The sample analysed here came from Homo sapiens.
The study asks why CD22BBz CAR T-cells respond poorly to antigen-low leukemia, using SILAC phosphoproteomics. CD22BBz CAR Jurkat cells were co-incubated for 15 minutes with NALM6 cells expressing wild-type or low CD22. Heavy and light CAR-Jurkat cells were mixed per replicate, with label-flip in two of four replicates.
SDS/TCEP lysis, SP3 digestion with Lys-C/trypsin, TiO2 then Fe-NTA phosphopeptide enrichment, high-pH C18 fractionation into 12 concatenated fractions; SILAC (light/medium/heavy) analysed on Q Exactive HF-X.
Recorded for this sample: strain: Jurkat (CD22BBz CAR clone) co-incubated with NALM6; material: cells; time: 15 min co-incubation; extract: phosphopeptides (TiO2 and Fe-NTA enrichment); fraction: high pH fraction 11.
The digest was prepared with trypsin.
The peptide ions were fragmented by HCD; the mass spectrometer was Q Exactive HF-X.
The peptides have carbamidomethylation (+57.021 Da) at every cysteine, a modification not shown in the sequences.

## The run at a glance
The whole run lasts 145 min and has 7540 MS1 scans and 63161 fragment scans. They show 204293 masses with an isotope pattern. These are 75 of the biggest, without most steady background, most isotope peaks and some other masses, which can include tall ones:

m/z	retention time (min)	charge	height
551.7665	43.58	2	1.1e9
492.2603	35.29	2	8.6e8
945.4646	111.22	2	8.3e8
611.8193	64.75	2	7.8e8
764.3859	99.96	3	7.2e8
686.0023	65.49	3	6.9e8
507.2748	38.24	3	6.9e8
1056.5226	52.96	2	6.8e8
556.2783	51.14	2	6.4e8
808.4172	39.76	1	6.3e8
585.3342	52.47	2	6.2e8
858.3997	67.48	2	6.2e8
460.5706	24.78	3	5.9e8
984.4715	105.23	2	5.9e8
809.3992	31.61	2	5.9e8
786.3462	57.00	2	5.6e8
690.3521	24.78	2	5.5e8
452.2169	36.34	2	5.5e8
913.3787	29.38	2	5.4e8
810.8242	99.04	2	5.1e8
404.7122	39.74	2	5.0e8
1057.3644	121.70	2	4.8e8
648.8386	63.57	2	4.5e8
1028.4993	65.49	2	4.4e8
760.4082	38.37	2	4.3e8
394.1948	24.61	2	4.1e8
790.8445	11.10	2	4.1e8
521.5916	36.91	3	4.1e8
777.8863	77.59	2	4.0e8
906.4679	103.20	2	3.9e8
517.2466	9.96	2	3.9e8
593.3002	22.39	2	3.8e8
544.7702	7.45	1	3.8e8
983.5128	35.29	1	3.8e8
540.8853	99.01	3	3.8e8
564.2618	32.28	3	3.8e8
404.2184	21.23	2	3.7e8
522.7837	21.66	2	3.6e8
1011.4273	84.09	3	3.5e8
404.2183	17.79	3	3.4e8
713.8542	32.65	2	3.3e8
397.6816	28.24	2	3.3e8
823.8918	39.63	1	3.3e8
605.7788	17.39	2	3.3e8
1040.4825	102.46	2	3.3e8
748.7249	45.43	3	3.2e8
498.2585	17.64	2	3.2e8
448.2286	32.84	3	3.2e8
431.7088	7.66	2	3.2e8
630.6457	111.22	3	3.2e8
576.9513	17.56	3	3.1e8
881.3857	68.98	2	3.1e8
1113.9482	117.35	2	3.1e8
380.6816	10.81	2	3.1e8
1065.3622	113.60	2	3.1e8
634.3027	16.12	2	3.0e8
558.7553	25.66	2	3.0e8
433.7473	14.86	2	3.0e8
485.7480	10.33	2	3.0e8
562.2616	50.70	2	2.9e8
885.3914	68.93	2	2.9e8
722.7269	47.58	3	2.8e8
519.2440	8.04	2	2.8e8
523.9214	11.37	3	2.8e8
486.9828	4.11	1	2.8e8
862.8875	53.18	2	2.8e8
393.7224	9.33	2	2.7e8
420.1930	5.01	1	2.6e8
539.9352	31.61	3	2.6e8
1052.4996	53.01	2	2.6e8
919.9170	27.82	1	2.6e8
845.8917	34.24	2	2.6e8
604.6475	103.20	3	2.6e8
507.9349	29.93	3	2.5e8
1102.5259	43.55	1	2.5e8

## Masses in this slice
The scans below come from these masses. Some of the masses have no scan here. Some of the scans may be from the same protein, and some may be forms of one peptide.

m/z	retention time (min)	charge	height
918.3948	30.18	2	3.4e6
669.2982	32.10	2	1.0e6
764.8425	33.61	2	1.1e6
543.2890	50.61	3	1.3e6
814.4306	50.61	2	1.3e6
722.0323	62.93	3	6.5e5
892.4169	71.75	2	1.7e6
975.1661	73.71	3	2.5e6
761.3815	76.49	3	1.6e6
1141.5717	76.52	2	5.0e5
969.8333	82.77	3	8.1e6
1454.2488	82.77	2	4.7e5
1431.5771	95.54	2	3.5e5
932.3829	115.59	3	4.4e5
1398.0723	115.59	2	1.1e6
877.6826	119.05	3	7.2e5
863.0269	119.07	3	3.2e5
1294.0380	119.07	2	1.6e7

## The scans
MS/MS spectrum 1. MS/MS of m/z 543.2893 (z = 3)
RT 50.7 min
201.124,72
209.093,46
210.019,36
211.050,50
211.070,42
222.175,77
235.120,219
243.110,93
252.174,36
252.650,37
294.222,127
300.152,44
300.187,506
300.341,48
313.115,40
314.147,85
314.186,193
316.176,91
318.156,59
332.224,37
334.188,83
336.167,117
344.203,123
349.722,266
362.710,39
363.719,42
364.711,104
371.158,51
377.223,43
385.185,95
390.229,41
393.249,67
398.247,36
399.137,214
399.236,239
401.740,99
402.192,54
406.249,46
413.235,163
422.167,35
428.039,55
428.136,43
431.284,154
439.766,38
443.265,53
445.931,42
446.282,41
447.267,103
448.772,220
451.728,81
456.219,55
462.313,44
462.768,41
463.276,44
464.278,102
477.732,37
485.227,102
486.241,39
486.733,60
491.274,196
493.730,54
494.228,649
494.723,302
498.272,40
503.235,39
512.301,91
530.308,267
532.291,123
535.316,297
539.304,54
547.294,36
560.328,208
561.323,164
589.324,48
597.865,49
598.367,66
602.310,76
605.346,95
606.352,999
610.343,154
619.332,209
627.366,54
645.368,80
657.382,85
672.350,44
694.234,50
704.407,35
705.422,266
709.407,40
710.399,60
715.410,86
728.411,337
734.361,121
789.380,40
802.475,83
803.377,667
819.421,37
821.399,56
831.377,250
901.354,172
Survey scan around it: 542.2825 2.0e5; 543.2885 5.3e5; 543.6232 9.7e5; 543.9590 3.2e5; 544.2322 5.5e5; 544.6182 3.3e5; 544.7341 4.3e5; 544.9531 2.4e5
Ions assigned: 222.175 -> y2, 464.278 -> y4, 535.316 -> y5, 606.352 -> y6, 705.422 -> y7, 802.475 -> y8, 401.740 -> y8++, 336.167 -> b3, 532.291 -> b5, 645.368 -> b6, 332.224 -> y3-H2O, 589.324 -> y6-NH3, 443.265 -> y9-H3PO4++, 597.865 -> y12-H3PO4++, 318.156 -> b3-H2O, 627.366 -> b6-H2O, 314.186 -> b6-H2O++, 728.411 -> b7-H3PO4, 364.711 -> b7-H3PO4++, 413.235 -> b8-H3PO4++, 462.768 -> b9-H3PO4++, 314.147 -> internal ANQ, 334.188 -> internal HPV, 385.185 -> internal AANQ, 598.367 -> y12-H3PO4++ isotope
Putative peptide: TPHPVLT(+79.97)PVAANQAK(+4.03) [99%]
Source protein: Nuclear pore complex protein Nup214 (NUP214, P35658)

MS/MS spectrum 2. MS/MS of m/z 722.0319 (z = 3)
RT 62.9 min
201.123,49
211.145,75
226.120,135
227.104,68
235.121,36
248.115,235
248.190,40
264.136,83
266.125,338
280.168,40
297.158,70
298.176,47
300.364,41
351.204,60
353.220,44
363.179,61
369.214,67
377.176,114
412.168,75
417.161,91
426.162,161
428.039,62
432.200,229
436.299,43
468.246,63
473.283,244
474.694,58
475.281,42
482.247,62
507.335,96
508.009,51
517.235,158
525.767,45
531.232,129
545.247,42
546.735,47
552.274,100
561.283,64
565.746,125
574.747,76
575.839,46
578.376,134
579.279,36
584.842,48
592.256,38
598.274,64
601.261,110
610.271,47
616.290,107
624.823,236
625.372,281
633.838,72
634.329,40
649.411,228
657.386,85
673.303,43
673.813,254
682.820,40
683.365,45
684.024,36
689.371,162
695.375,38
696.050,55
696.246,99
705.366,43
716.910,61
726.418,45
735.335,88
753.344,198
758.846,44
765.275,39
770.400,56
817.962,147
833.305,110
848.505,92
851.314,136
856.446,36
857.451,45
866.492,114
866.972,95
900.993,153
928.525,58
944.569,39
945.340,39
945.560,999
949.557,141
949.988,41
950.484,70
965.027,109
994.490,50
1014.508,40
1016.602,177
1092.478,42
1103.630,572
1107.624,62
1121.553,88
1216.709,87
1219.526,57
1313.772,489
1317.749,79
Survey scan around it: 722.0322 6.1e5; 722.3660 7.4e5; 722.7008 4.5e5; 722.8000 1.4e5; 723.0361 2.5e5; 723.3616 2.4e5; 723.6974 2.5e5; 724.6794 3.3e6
Ions assigned: 436.299 -> y4, 507.335 -> y5, 578.376 -> y6, 649.411 -> y7, 848.505 -> y9, 945.560 -> y10, 473.283 -> y10++, 1016.602 -> y11, 1103.630 -> y12, 1216.709 -> y13, 1313.772 -> y14, 657.386 -> y14++, 817.962 -> y17++, 949.988 -> y19++, 266.125 -> b3, 363.179 -> b4, 851.314 -> b8, 426.162 -> b8++, 474.694 -> b9++, 531.232 -> b10++, 574.747 -> b11++, 1219.526 -> b12, 610.271 -> b12++, 928.525 -> y10-NH3, 716.910 -> y15-H2O++, 900.993 -> y19-H3PO4++, 965.027 -> y21-H3PO4++, 248.115 -> b3-H2O, 432.200 -> b5-H3PO4, 616.290 -> b7-H3PO4, 696.246 -> b7-H2O, 753.344 -> b8-H3PO4, 833.305 -> b8-H2O, 377.176 -> b8-H3PO4++, 417.161 -> b8-H2O++, 482.247 -> b10-H3PO4++, 525.767 -> b11-H3PO4++, 565.746 -> b11-H2O++, 1121.553 -> b12-H3PO4, 561.283 -> b12-H3PO4++, 601.261 -> b12-H2O++, 689.371 -> parent-H3PO4+++, 201.123 -> internal IS, 211.145 -> internal PI, 226.120 -> internal PQ, 235.121 -> internal HP, 280.168 -> internal PIS-H2O, 297.158 -> internal APQ, 298.176 -> internal PIS, 369.214 -> internal PISA, 950.484 -> y19++ isotope
Putative peptide: HGAPS(+79.97)PSHPISAPQAAAAAALR(+6.02) [99%]
Source protein: Nuclear pore complex protein Nup214 (NUP214, P35658)

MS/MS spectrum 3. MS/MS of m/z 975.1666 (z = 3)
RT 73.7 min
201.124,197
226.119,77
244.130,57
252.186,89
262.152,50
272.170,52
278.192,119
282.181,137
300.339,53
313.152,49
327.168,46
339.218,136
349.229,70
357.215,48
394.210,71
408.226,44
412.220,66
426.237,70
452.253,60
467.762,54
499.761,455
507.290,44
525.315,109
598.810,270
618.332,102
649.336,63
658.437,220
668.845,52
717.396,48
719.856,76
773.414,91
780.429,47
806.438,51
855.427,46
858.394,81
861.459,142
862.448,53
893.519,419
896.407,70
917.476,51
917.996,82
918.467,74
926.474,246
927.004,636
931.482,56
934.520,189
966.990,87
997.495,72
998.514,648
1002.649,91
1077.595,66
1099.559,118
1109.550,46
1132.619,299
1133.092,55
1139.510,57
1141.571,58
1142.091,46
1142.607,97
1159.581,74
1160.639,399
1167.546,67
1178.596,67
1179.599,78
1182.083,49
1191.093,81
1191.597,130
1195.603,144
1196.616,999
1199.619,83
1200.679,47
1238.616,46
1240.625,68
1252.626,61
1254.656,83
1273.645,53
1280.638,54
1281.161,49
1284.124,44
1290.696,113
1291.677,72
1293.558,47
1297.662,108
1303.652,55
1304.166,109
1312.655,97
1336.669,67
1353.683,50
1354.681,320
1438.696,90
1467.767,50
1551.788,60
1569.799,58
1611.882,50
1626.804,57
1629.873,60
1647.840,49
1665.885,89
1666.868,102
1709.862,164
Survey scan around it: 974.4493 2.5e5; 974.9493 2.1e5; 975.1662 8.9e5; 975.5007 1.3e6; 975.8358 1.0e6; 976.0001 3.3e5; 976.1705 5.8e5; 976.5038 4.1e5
Ions assigned: 252.186 -> y2, 339.218 -> y3, 525.315 -> y5, 773.414 -> y7, 998.514 -> y9, 499.761 -> y9++, 1099.559 -> y10, 1196.616 -> y11, 598.810 -> y11++, 1297.662 -> y12, 649.336 -> y12++, 1354.681 -> y13, 1467.767 -> y14, 1665.885 -> y16, 1191.093 -> y22++, 1240.625 -> y23++, 1284.124 -> y24++, 1312.655 -> y25++, 201.124 -> b2, 357.215 -> b4, 893.519 -> b9, 1077.595 -> b11, 1569.799 -> b15, 1626.804 -> b16, 1336.669 -> b26++, 934.520 -> y9-CH4SO, 467.762 -> y9-CH4SO++, 1132.619 -> y11-CH4SO, 1178.596 -> y11-H2O, 1179.599 -> y11-NH3, 1280.638 -> y12-NH3, 668.845 -> y13-H2O++, 1647.840 -> y16-H2O, 918.467 -> y18-H3PO4++, 966.990 -> y19-H3PO4++, 1142.091 -> y22-H3PO4++, 1182.083 -> y22-H2O++, 1303.652 -> y25-H2O++, 1353.683 -> y26-NH3++, 282.181 -> b3-H2O, 426.237 -> b5-H2O, 1160.639 -> b12-H3PO4, 1438.696 -> b14-H2O, 719.856 -> b14-H2O++, 1551.788 -> b15-H2O, 1629.873 -> b17-H3PO4, 1709.862 -> b17-H2O, 855.427 -> b17-H2O++, 226.119 -> internal PQ, 244.130 -> internal SVG, 327.168 -> internal TPQ, 1191.597 -> y22++ isotope
Putative peptide: LSVGSVTSR(+6.02)PST(+79.97)PTLGTPTPQTM(+15.99)SVSTK(+4.03) [85%] / LSVGSVTSR(+6.02)PS(+79.97)TPTLGTPTPQTM(+15.99)SVSTK(+4.03) [10%]
Too few site-determining ions to place the modification firmly.
Source protein: Transcription initiation factor TFIID subunit 9 (TAF9, Q16594)

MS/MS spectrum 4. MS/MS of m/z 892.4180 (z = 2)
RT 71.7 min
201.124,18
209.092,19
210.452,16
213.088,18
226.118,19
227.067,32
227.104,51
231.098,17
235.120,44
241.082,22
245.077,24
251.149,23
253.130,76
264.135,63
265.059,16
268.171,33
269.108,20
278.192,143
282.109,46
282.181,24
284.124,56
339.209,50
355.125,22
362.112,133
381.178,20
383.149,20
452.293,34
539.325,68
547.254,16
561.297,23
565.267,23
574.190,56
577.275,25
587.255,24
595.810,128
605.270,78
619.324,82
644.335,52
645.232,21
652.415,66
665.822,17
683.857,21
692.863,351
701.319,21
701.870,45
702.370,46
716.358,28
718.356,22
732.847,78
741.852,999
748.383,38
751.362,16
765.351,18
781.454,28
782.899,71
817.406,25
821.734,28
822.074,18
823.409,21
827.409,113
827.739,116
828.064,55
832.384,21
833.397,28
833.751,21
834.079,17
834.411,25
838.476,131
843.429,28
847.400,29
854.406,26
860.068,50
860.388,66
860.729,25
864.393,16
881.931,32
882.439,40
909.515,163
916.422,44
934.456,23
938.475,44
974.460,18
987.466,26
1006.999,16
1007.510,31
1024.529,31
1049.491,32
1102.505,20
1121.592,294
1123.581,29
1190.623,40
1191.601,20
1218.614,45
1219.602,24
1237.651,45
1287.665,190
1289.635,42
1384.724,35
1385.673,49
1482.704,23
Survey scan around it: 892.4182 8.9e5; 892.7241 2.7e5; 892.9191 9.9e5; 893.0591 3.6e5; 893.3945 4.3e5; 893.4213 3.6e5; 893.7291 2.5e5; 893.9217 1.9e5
Ions assigned: 268.171 -> y2, 339.209 -> y3, 452.293 -> y4, 539.325 -> y5, 652.415 -> y6, 781.454 -> y7, 838.476 -> y8, 909.515 -> y9, 1024.529 -> y10, 1121.592 -> y11, 561.297 -> y11++, 1482.704 -> y14, 741.852 -> y14++, 1007.510 -> y10-NH3, 1190.623 -> y12-H3PO4, 595.810 -> y12-H3PO4++, 1287.665 -> y13-H3PO4, 644.335 -> y13-H3PO4++, 1384.724 -> y14-H3PO4, 692.863 -> y14-H3PO4++, 732.847 -> y14-H2O++, 284.124 -> b3-H2O, 381.178 -> b4-H2O, 565.267 -> b6-H3PO4, 645.232 -> b6-H2O, 843.429 -> parent-H3PO4++, 201.124 -> internal LS, 209.092 -> internal EP-H2O, 213.088 -> internal PD, 227.104 -> internal EP, 231.098 -> internal TE, 265.059 -> internal PS(+79.97), 362.112 -> internal PPS(+79.97), 574.190 -> internal PPS(+79.97)PD
Putative peptide: ATEPPS(+79.97)PDAGELSLASR(+6.02) [99%]
Source protein: ATP-dependent RNA helicase SUPV3L1, mitochondrial (SUPV3L1, Q8IYB8)

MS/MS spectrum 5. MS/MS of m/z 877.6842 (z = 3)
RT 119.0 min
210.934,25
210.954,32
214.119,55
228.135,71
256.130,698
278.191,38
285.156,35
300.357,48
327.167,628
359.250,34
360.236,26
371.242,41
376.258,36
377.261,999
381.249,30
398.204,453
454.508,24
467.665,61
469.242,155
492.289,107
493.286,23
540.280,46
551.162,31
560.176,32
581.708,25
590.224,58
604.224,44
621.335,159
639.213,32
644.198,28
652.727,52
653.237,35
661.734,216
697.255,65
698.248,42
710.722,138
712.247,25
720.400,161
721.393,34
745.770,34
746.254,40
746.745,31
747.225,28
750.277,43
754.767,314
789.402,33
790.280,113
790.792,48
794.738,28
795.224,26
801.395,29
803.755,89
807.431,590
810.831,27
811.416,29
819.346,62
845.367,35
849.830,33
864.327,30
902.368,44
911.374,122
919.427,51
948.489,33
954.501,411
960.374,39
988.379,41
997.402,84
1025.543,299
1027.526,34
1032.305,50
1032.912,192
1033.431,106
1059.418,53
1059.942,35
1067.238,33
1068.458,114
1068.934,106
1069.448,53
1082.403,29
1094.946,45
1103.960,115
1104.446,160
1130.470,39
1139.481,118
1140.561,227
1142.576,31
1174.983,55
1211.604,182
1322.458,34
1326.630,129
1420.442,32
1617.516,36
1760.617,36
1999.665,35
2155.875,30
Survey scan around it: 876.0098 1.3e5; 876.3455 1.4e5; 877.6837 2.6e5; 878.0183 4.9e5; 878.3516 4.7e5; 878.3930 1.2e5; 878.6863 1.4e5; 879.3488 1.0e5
Ions assigned: 377.261 -> y3, 492.289 -> y4, 621.335 -> y5, 720.400 -> y6, 807.431 -> y7, 954.501 -> y8, 1025.543 -> y9, 1140.561 -> y10, 1211.604 -> y11, 1326.630 -> y12, 214.119 -> b3, 285.156 -> b4, 1420.442 -> b14, 359.250 -> y3-H2O, 360.236 -> y3-NH3, 469.242 -> y8-NH3++
Putative peptide: AAAAAAAGDS(+79.97)DS(+79.97)WDADAFSVEDPVR(+6.02) [99%]
Source protein: Eukaryotic translation initiation factor 3 subunit J (EIF3J, O75822)

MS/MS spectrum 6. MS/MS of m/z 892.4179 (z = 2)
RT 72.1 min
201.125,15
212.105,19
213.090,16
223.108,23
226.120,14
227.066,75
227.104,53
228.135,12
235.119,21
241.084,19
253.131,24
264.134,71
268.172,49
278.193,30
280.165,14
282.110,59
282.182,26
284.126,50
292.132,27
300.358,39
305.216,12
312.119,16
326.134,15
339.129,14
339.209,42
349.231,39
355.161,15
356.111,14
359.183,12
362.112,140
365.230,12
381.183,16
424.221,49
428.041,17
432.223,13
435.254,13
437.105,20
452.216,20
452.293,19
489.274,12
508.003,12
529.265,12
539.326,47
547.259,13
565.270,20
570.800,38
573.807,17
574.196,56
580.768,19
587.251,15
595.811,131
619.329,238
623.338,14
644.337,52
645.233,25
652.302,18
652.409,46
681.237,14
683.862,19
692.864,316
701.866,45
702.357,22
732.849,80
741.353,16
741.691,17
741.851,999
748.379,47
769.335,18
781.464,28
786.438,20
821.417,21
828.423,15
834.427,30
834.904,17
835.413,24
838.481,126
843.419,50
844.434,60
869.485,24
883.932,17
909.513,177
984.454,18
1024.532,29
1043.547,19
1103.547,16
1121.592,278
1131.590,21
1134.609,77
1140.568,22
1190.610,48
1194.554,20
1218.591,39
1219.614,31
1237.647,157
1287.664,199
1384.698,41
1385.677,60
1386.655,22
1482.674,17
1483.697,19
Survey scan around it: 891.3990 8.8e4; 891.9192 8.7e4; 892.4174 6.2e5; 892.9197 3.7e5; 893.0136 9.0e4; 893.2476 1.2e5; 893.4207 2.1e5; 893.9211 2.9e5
Same precursor as scan 4 and at about the same time. Recurring here: scan 4's y4, y5, y6, y8, y9, y10, y11 and y14++.
Ions assigned: 268.172 -> y2, 339.209 -> y3, 452.293 -> y4, 539.326 -> y5, 652.409 -> y6, 838.481 -> y8, 909.513 -> y9, 1024.532 -> y10, 1121.592 -> y11, 741.851 -> y14++, 1190.610 -> y12-H3PO4, 595.811 -> y12-H3PO4++, 1287.664 -> y13-H3PO4, 644.337 -> y13-H3PO4++, 692.864 -> y14-H3PO4++, 732.849 -> y14-H2O++, 284.126 -> b3-H2O, 645.233 -> b6-H2O, 201.125 -> internal LS, 213.090 -> internal PD, 227.104 -> internal EP, 362.112 -> internal PPS(+79.97), 574.196 -> internal PPS(+79.97)PD
Putative peptide: ATEPPS(+79.97)PDAGELSLASR(+6.02) [99%]
Source protein: ATP-dependent RNA helicase SUPV3L1, mitochondrial (SUPV3L1, Q8IYB8)

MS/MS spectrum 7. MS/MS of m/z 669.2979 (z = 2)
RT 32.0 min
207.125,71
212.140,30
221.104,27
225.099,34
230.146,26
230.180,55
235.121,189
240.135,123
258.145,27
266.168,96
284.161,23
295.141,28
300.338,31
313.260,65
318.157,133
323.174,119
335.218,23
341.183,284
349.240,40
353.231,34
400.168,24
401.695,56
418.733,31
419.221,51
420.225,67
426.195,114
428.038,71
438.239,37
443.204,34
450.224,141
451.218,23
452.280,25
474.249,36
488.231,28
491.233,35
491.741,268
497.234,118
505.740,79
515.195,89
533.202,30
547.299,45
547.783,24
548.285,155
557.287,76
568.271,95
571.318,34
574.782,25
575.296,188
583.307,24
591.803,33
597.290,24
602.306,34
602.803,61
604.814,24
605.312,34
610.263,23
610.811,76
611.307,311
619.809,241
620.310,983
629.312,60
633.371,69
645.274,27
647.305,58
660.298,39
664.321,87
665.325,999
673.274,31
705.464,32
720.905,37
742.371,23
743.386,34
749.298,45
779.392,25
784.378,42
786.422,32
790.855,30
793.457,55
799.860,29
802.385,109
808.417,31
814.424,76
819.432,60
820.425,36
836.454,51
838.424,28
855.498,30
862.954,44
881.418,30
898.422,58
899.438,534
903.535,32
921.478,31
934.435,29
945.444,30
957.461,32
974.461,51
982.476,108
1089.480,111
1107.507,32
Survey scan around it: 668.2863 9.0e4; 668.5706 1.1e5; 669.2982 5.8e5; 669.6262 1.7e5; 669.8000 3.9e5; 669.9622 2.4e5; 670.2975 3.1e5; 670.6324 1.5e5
Ions assigned: 266.168 -> y2, 426.195 -> y3, 497.234 -> y4, 568.271 -> y5, 665.325 -> y6, 802.385 -> y7, 401.695 -> y7++, 899.438 -> y8, 450.224 -> y8++, 258.145 -> b3, 673.274 -> b6, 784.378 -> y7-H2O, 881.418 -> y8-H2O, 982.476 -> y9-H3PO4, 491.741 -> y9-H3PO4++, 548.285 -> y10-H3PO4++, 591.803 -> y11-H3PO4++, 240.135 -> b3-H2O, 341.183 -> b4-H3PO4, 438.239 -> b5-H3PO4, 575.296 -> b6-H3PO4, 743.386 -> b8-H3PO4, 814.424 -> b9-H3PO4, 974.461 -> b10-H3PO4, 1089.480 -> b11-H3PO4, 645.274 -> a6, 620.310 -> parent-H3PO4++, 660.298 -> parent-H2O++, 207.125 -> internal PH-CO, 235.121 -> internal PH, 400.168 -> internal PAAC, 474.249 -> internal PHPAA, 515.195 -> internal PAACD
Putative peptide: GSLT(+79.97)PHPAACDK(+4.03) [99%]
Source protein: Peregrin (BRPF1, P55201)

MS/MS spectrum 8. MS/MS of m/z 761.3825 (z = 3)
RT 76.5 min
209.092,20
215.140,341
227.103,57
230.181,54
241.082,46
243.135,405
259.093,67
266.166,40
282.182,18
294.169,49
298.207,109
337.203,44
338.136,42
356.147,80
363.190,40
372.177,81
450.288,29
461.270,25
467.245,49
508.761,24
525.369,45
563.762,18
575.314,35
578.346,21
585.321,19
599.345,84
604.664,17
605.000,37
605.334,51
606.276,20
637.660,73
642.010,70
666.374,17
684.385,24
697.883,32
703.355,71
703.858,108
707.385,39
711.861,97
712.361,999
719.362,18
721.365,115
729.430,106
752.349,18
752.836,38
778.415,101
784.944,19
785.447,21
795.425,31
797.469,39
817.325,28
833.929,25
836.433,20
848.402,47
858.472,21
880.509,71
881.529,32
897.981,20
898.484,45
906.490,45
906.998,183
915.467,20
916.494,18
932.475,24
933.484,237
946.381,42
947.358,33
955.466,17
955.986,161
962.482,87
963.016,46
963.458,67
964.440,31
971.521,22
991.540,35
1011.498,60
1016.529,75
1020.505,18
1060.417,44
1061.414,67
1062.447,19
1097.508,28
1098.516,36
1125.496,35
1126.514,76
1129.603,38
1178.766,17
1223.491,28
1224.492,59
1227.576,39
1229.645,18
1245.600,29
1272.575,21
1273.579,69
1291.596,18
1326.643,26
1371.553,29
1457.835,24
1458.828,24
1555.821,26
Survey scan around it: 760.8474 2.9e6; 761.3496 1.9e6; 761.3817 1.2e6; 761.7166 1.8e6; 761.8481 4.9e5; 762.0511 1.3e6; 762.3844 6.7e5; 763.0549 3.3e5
Ions assigned: 266.166 -> y2, 337.203 -> y3, 450.288 -> y4, 578.346 -> y5, 707.385 -> y6, 836.433 -> y7, 933.484 -> y8, 467.245 -> y8++, 1227.576 -> y10, 1326.643 -> y11, 1555.821 -> y13, 778.415 -> y13++, 955.986 -> y16++, 637.660 -> y16+++, 1020.505 -> y17++, 243.135 -> b2, 372.177 -> b3, 915.467 -> y8-H2O, 1016.529 -> y9-H3PO4, 508.761 -> y9-H3PO4++, 1129.603 -> y10-H3PO4, 1457.835 -> y13-H3PO4, 729.430 -> y13-H3PO4++, 833.929 -> y14-H2O++, 858.472 -> y15-H3PO4++, 906.998 -> y16-H3PO4++, 971.521 -> y17-H3PO4++, 1011.498 -> y17-H2O++, 215.140 -> a2, 338.136 -> internal EEP-H2O, 356.147 -> internal EEP, 585.321 -> internal PEEPK(+4.03), 684.385 -> internal PEEPK(+4.03)V, 1458.828 -> y13-H3PO4 isotope
Putative peptide: LEEPEEPK(+4.03)VLT(+79.97)PEEQLADK(+4.03) [99%]
Source protein: Eukaryotic translation initiation factor 3 subunit J (EIF3J, O75822)

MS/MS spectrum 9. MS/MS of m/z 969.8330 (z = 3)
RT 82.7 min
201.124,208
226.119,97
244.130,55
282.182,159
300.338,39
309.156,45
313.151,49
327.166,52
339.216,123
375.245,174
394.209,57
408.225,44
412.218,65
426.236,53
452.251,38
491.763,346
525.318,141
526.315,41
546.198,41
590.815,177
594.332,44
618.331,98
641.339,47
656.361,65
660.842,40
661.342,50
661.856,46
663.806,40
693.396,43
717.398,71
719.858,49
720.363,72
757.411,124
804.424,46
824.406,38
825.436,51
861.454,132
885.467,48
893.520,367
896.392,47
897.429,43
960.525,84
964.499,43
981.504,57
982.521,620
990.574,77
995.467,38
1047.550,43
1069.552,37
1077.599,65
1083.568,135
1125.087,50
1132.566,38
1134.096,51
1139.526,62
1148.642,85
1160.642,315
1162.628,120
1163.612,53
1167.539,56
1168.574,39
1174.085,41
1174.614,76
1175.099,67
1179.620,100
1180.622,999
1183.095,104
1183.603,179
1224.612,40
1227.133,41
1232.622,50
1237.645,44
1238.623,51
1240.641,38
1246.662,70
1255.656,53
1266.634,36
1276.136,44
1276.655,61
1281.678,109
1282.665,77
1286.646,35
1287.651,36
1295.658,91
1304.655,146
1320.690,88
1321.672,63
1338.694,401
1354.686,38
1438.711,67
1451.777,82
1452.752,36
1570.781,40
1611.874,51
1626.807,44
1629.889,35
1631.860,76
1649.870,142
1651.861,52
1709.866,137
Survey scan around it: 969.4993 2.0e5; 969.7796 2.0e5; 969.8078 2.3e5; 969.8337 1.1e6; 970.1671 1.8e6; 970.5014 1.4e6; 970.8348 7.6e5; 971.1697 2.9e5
Against scan 3, the neutral mass is about 16.00 Da lighter. The peaks in common include scan 3's b2, b9, b11, b16, y3 and y5. Moved by the same mass, divided by the ion's charge: that scan's y7 to 757.411, y9 to 982.521, y9++ to 491.763, y10 to 1083.568, y11 to 1180.622.
Ions assigned: 339.216 -> y3, 525.318 -> y5, 656.361 -> y6, 757.411 -> y7, 885.467 -> y8, 982.521 -> y9, 491.763 -> y9++, 1083.568 -> y10, 1180.622 -> y11, 590.815 -> y11++, 1281.678 -> y12, 641.339 -> y12++, 1338.694 -> y13, 1451.777 -> y14, 1649.870 -> y16, 825.436 -> y16++, 1132.566 -> y21++, 1183.095 -> y22++, 1232.622 -> y23++, 1276.136 -> y24++, 1304.655 -> y25++, 201.124 -> b2, 893.520 -> b9, 990.574 -> b10, 1077.599 -> b11, 1626.807 -> b16, 964.499 -> y9-H2O, 1162.628 -> y11-H2O, 1163.612 -> y11-NH3, 1320.690 -> y13-H2O, 1321.672 -> y13-NH3, 660.842 -> y13-H2O++, 661.342 -> y13-NH3++, 717.398 -> y14-H2O++, 1631.860 -> y16-H2O, 1134.096 -> y22-H3PO4++, 1174.085 -> y22-H2O++, 1255.656 -> y25-H3PO4++, 1295.658 -> y25-H2O++, 282.182 -> b3-H2O, 426.236 -> b5-H2O, 1160.642 -> b12-H3PO4, 1438.711 -> b14-H2O, 719.858 -> b14-H2O++, 1629.889 -> b17-H3PO4, 1709.866 -> b17-H2O, 226.119 -> internal PQ, 244.130 -> internal SVG, 309.156 -> internal TPQ-H2O, 327.166 -> internal TPQ, 720.363 -> b14-H2O++ isotope, 1183.603 -> y22++ isotope
Putative peptide: LSVGSVTSR(+6.02)PST(+79.97)PTLGTPTPQTMSVSTK(+4.03) [90%] / LSVGSVTSR(+6.02)PS(+79.97)TPTLGTPTPQTMSVSTK(+4.03) [5%]
Too few site-determining ions to place the modification firmly.
Source protein: Transcription initiation factor TFIID subunit 9 (TAF9, Q16594)

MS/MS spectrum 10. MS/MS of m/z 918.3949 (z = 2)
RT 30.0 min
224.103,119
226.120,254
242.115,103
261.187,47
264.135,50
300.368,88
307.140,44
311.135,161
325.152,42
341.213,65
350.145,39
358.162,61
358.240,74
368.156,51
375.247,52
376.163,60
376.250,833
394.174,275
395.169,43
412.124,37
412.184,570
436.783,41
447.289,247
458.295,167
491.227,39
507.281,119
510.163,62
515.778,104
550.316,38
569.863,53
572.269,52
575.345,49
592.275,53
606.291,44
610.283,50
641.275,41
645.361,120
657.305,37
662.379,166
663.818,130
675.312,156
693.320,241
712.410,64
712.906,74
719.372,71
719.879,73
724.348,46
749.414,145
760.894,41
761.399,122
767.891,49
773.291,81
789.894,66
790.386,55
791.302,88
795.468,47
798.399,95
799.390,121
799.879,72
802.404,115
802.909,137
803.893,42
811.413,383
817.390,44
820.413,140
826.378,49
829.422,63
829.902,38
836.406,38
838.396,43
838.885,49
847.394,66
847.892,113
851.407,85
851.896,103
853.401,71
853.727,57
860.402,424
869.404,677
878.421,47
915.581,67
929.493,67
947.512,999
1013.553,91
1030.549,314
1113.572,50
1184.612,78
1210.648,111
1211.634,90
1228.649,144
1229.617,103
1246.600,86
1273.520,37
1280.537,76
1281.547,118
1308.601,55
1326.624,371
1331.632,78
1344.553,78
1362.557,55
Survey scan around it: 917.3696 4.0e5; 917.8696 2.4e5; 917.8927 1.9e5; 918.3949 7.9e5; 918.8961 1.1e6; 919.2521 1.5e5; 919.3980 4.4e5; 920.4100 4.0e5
Ions assigned: 376.250 -> y3, 447.289 -> y4, 575.345 -> y5, 662.379 -> y6, 749.414 -> y7, 947.512 -> y9, 1326.624 -> y12, 663.818 -> y12++, 510.163 -> b5, 261.187 -> y2-H2O, 358.240 -> y3-H2O, 645.361 -> y6-NH3, 929.493 -> y9-H2O, 1030.549 -> y10-H3PO4, 515.778 -> y10-H3PO4++, 606.291 -> y11-H2O++, 1228.649 -> y12-H3PO4, 1308.601 -> y12-H2O, 826.378 -> y16-NH3++, 224.103 -> b3-H3PO4, 311.135 -> b4-H3PO4, 412.184 -> b5-H3PO4, 610.283 -> b7-H3PO4, 791.302 -> b8-H3PO4, 1362.557 -> b14-H3PO4, 869.404 -> parent-H3PO4++, 226.120 -> internal PQ, 242.115 -> internal PGS, 572.269 -> internal PTSSQA
Putative peptide: S(+79.97)PGSTPTT(+79.97)PTSSQAPQK(+4.03) [65%] / SPGS(+79.97)TPTT(+79.97)PTSSQAPQK(+4.03) [30%]
Too few site-determining ions to place the modification firmly.
Source protein: Nuclear pore complex protein Nup214 (NUP214, P35658)

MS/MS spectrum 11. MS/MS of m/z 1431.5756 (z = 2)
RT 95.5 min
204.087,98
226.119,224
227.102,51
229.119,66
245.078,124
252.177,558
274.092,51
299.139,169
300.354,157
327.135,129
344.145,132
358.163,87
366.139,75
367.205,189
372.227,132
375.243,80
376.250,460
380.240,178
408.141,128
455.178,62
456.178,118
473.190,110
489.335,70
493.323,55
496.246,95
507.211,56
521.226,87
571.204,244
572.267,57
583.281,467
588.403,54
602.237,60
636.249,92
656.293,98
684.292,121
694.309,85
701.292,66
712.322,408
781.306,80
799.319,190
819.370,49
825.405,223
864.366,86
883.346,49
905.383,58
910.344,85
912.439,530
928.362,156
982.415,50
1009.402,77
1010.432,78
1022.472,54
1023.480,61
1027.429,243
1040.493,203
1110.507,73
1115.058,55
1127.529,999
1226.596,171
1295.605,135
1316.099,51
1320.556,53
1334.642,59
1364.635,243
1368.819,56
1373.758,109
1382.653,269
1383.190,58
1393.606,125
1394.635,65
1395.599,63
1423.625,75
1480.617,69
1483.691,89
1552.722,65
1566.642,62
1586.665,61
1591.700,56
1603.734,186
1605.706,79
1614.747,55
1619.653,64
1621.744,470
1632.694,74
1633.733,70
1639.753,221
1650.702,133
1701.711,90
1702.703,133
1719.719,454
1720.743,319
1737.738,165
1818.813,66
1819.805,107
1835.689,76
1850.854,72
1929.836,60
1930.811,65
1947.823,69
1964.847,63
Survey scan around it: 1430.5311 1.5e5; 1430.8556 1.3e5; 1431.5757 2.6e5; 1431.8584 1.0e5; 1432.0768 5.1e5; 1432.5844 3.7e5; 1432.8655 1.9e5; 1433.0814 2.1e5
Ions assigned: 252.177 -> y2, 367.205 -> y3, 496.246 -> y4, 583.281 -> y5, 712.322 -> y6, 825.405 -> y7, 912.439 -> y8, 1040.493 -> y9, 1127.529 -> y10, 1226.596 -> y11, 1393.606 -> y12, 1480.617 -> y13, 1835.689 -> y16, 327.135 -> b2, 456.178 -> b3, 571.204 -> b4, 684.292 -> b5, 799.319 -> b6, 928.362 -> b7, 1027.429 -> b8, 694.309 -> y6-H2O, 1023.480 -> y9-NH3, 1110.507 -> y10-NH3, 1295.605 -> y12-H3PO4, 1382.653 -> y13-H3PO4, 1483.691 -> y14-H3PO4, 1650.702 -> y15-H3PO4, 1737.738 -> y16-H3PO4, 781.306 -> b6-H2O, 910.344 -> b7-H2O, 299.139 -> a2, 656.293 -> a5, 229.119 -> internal DL, 245.078 -> internal ED, 344.145 -> internal DLD, 358.163 -> internal EDL, 408.141 -> internal YED, 473.190 -> internal EDLD, 521.226 -> internal YEDL
Putative peptide: YYEDLDEVSS(+79.97)TSS(+79.97)VSQSLESEDAR(+6.02) [75%] / YYEDLDEVS(+79.97)STSS(+79.97)VSQSLESEDAR(+6.02) [15%]
Too few site-determining ions to place the modification firmly.
Source protein: Nuclear pore complex protein Nup214 (NUP214, P35658)

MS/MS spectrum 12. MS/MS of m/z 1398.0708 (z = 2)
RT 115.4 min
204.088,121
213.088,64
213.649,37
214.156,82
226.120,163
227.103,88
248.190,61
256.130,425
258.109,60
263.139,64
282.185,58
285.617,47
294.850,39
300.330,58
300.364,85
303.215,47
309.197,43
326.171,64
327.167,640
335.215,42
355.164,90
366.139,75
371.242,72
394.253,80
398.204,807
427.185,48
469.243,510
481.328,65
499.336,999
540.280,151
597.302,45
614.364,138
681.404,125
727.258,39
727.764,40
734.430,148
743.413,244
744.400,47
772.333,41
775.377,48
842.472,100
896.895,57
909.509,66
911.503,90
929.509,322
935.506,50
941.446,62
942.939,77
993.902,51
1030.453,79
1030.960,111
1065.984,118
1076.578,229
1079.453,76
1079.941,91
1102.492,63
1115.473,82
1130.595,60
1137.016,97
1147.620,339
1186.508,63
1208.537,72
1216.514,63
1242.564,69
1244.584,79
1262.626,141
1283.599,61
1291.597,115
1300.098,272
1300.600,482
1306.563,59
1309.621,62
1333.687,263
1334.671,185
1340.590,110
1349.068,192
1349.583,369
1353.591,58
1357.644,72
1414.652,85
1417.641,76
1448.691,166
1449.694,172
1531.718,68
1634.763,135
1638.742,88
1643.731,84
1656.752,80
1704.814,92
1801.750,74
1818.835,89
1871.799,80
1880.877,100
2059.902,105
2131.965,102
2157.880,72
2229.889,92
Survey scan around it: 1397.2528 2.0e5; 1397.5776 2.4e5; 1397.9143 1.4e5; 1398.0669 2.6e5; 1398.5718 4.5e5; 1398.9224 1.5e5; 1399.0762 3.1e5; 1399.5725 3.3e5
Ions assigned: 303.215 -> y2, 499.336 -> y4, 614.364 -> y5, 743.413 -> y6, 842.472 -> y7, 929.509 -> y8, 1076.578 -> y9, 1147.620 -> y10, 1333.687 -> y12, 1448.691 -> y13, 256.130 -> b3, 327.167 -> b4, 398.204 -> b5, 469.243 -> b6, 540.280 -> b7, 597.302 -> b8, 481.328 -> y4-H2O, 911.503 -> y8-H2O, 1130.595 -> y10-NH3, 1818.835 -> y16-H3PO4, 2157.880 -> y19-H3PO4, 1079.453 -> y19-H3PO4++, 1349.068 -> parent-H3PO4++, 213.088 -> internal DP, 258.109 -> internal ADA, 1449.694 -> y13 isotope
Putative peptide: (+42.01)-AAAAAAAGDS(+79.97)DS(+79.97)WDADAFSVEDPVRK [99%]
Source protein: Eukaryotic translation initiation factor 3 subunit J (EIF3J, O75822)

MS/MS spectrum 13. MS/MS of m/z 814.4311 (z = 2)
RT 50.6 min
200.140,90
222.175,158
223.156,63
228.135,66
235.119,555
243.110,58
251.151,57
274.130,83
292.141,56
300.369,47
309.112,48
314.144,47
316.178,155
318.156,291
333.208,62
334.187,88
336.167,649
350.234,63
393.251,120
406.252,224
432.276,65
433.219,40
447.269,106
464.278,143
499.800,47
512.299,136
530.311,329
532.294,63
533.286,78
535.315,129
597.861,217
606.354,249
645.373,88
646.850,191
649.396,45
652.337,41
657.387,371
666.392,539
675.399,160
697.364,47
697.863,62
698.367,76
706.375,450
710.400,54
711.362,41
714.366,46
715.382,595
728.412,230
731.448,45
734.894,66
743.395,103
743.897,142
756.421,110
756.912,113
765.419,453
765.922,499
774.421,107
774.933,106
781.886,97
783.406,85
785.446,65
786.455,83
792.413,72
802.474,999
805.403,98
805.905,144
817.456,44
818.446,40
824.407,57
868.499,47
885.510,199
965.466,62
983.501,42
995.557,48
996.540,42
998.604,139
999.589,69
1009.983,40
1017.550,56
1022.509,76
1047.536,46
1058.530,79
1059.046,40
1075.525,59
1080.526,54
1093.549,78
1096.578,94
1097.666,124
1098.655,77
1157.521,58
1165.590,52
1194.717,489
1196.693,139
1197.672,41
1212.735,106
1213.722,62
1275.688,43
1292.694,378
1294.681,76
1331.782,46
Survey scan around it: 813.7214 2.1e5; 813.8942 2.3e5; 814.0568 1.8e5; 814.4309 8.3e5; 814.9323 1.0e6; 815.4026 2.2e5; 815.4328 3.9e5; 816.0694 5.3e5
Same neutral mass as scan 1, at another charge and at about the same time. Shared peaks include scan 1's b3, b5, b6, y2, y4, y5, y6 and y8.
Ions assigned: 222.175 -> y2, 350.234 -> y3, 464.278 -> y4, 535.315 -> y5, 606.354 -> y6, 802.474 -> y8, 1096.578 -> y10, 1292.694 -> y12, 646.850 -> y12++, 715.382 -> y13++, 336.167 -> b3, 433.219 -> b4, 532.294 -> b5, 645.373 -> b6, 1022.509 -> b9, 1093.549 -> b10, 333.208 -> y3-NH3, 785.446 -> y8-NH3, 885.510 -> y9-H3PO4, 998.604 -> y10-H3PO4, 499.800 -> y10-H3PO4++, 1097.666 -> y11-H3PO4, 1194.717 -> y12-H3PO4, 597.861 -> y12-H3PO4++, 1331.782 -> y13-H3PO4, 666.392 -> y13-H3PO4++, 706.375 -> y13-H2O++, 318.156 -> b3-H2O, 728.412 -> b7-H3PO4, 235.119 -> internal PH, 243.110 -> internal NQ, 314.144 -> internal ANQ, 334.187 -> internal HPV, 447.269 -> internal HPVL
Putative peptide: TPHPVLT(+79.97)PVAANQAK(+4.03) [99%]
Source protein: Nuclear pore complex protein Nup214 (NUP214, P35658)

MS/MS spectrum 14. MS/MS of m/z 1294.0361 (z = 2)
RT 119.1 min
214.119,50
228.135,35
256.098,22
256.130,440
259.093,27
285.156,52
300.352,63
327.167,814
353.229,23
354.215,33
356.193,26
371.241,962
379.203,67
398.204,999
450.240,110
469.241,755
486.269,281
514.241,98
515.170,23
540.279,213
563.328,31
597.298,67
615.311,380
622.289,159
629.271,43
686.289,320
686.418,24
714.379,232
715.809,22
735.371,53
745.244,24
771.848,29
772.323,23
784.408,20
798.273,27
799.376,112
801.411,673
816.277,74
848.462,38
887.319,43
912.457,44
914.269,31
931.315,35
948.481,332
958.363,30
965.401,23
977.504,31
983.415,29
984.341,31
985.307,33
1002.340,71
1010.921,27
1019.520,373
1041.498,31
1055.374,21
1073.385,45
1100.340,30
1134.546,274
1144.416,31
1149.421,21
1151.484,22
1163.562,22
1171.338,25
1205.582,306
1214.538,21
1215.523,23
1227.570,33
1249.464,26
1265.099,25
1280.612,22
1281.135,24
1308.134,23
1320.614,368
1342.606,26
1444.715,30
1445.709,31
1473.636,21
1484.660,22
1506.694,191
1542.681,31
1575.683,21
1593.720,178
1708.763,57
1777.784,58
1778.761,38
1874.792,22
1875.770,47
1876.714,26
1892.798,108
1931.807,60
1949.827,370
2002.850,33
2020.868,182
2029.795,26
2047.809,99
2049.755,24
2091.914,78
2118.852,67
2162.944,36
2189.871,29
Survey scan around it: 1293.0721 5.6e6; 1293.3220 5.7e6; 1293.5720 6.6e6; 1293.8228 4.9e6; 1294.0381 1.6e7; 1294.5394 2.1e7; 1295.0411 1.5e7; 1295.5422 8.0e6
Relative to scan 12, the neutral mass is about 208.07 Da lighter. The peaks in common include scan 12's b3, b4, b5, b6, b7 and b8.
Ions assigned: 371.241 -> y3, 486.269 -> y4, 615.311 -> y5, 714.379 -> y6, 801.411 -> y7, 948.481 -> y8, 1019.520 -> y9, 1134.546 -> y10, 1205.582 -> y11, 1320.614 -> y12, 1506.694 -> y13, 1593.720 -> y14, 1708.763 -> y15, 2047.809 -> y18, 2118.852 -> y19, 2189.871 -> y20, 256.130 -> b3, 327.167 -> b4, 398.204 -> b5, 469.241 -> b6, 540.279 -> b7, 597.298 -> b8, 353.229 -> y3-H2O, 354.215 -> y3-NH3, 1777.784 -> y16-H3PO4, 1892.798 -> y17-H3PO4, 1949.827 -> y18-H3PO4, 2029.795 -> y18-H2O, 2020.868 -> y19-H3PO4, 2162.944 -> y21-H3PO4, 983.415 -> b12-H3PO4, 1249.464 -> b13-H2O, 1874.792 -> b20-H3PO4, 228.135 -> a3, 214.119 -> internal AAA, 285.156 -> internal AAAA
Putative peptide: (+42.01)-AAAAAAAGDS(+79.97)DSWDADAFSVEDPVR [99%]
Source protein: Eukaryotic translation initiation factor 3 subunit J (EIF3J, O75822)

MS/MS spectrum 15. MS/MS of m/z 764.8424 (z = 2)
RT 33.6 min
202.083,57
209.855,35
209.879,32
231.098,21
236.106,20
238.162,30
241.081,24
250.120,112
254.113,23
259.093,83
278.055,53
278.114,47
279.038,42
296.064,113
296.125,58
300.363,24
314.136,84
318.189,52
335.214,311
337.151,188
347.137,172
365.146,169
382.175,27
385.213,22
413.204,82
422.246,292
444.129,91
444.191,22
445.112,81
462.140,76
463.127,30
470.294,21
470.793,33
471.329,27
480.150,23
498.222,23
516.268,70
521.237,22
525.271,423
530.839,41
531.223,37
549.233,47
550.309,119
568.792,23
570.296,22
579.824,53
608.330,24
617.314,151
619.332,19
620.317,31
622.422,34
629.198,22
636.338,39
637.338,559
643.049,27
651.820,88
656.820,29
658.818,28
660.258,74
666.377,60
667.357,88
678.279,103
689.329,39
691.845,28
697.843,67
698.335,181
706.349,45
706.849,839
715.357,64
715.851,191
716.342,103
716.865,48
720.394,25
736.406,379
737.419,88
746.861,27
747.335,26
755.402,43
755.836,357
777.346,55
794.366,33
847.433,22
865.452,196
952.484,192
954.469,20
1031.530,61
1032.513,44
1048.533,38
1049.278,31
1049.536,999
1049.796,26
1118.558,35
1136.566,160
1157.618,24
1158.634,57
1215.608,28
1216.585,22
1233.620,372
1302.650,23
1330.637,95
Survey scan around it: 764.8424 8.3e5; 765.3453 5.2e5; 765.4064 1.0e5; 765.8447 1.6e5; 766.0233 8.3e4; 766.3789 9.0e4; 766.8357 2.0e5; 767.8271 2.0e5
Ions assigned: 238.162 -> y2, 335.214 -> y3, 422.246 -> y4, 550.309 -> y5, 637.338 -> y6, 736.406 -> y7, 865.452 -> y8, 952.484 -> y9, 1049.536 -> y10, 525.271 -> y10++, 1136.566 -> y11, 568.792 -> y11++, 1233.620 -> y12, 617.314 -> y12++, 296.064 -> b2, 480.150 -> b4, 318.189 -> y3-NH3, 619.332 -> y6-H2O, 620.317 -> y6-NH3, 847.433 -> y8-H2O, 1031.530 -> y10-H2O, 1032.513 -> y10-NH3, 516.268 -> y10-H2O++, 1118.558 -> y11-H2O, 1215.608 -> y12-H2O, 1216.585 -> y12-NH3, 1302.650 -> y13-H3PO4, 651.820 -> y13-H3PO4++, 278.055 -> b2-H2O, 279.038 -> b2-NH3, 382.175 -> b4-H3PO4, 462.140 -> b4-H2O, 463.127 -> b4-NH3, 794.366 -> b8-H3PO4, 715.851 -> parent-H3PO4++, 755.836 -> parent-H2O++, 296.125 -> internal PSE-H2O, 314.136 -> internal PSE, 413.204 -> internal PSEV, 498.222 -> internal PSPSE
Putative peptide: QS(+79.97)PSPSEVSQSPGR(+6.02) [99%]
Source protein: Peregrin (BRPF1, P55201)

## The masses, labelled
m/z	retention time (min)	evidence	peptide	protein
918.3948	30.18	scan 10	S(+79.97)PGSTPTT(+79.97)PTSSQAPQK(+4.03) (site uncertain)	NUP214
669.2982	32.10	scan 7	GSLT(+79.97)PHPAACDK(+4.03)	BRPF1
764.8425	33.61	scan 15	QS(+79.97)PSPSEVSQSPGR(+6.02)	BRPF1
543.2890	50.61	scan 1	TPHPVLT(+79.97)PVAANQAK(+4.03)	NUP214
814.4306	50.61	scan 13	TPHPVLT(+79.97)PVAANQAK(+4.03)	NUP214
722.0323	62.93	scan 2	HGAPS(+79.97)PSHPISAPQAAAAAALR(+6.02)	NUP214
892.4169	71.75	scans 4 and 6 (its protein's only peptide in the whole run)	ATEPPS(+79.97)PDAGELSLASR(+6.02)	SUPV3L1 (rests on one peptide)
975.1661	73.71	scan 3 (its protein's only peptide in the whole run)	LSVGSVTSR(+6.02)PST(+79.97)PTLGTPTPQTM(+15.99)SVSTK(+4.03) (site uncertain)	TAF9 (rests on one peptide)
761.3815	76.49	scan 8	LEEPEEPK(+4.03)VLT(+79.97)PEEQLADK(+4.03)	EIF3J
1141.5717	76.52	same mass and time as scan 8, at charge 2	LEEPEEPK(+4.03)VLT(+79.97)PEEQLADK(+4.03)	EIF3J
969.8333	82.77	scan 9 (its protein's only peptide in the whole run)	LSVGSVTSR(+6.02)PST(+79.97)PTLGTPTPQTMSVSTK(+4.03) (site uncertain)	TAF9 (rests on one peptide)
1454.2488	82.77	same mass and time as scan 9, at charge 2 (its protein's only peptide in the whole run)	LSVGSVTSR(+6.02)PST(+79.97)PTLGTPTPQTMSVSTK(+4.03) (site uncertain)	TAF9 (rests on one peptide)
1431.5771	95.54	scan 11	YYEDLDEVSS(+79.97)TSS(+79.97)VSQSLESEDAR(+6.02) (site uncertain)	NUP214
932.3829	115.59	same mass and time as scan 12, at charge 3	(+42.01)-AAAAAAAGDS(+79.97)DS(+79.97)WDADAFSVEDPVRK	EIF3J
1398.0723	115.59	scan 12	(+42.01)-AAAAAAAGDS(+79.97)DS(+79.97)WDADAFSVEDPVRK	EIF3J
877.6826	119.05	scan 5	AAAAAAAGDS(+79.97)DS(+79.97)WDADAFSVEDPVR(+6.02)	EIF3J
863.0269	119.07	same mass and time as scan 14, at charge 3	(+42.01)-AAAAAAAGDS(+79.97)DSWDADAFSVEDPVR	EIF3J
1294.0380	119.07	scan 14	(+42.01)-AAAAAAAGDS(+79.97)DSWDADAFSVEDPVR	EIF3J

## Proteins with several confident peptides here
- Scans 1, 2, 10, 11 and 13: 4 peptides of Nuclear pore complex protein Nup214 (NUP214, P35658). These scans cover residues 430-446, 977-1000, 1077-1098 and 1150-1164 of its 2090 residues.
- Scans 5, 8, 12 and 14: 3 peptides of Eukaryotic translation initiation factor 3 subunit J (EIF3J, O75822). These scans cover residues 2-27 and 99-117 of its 258 residues.
- Scans 7 and 15: 2 peptides of Peregrin (BRPF1, P55201). These scans cover residues 74-87 and 843-854 of its 1214 residues.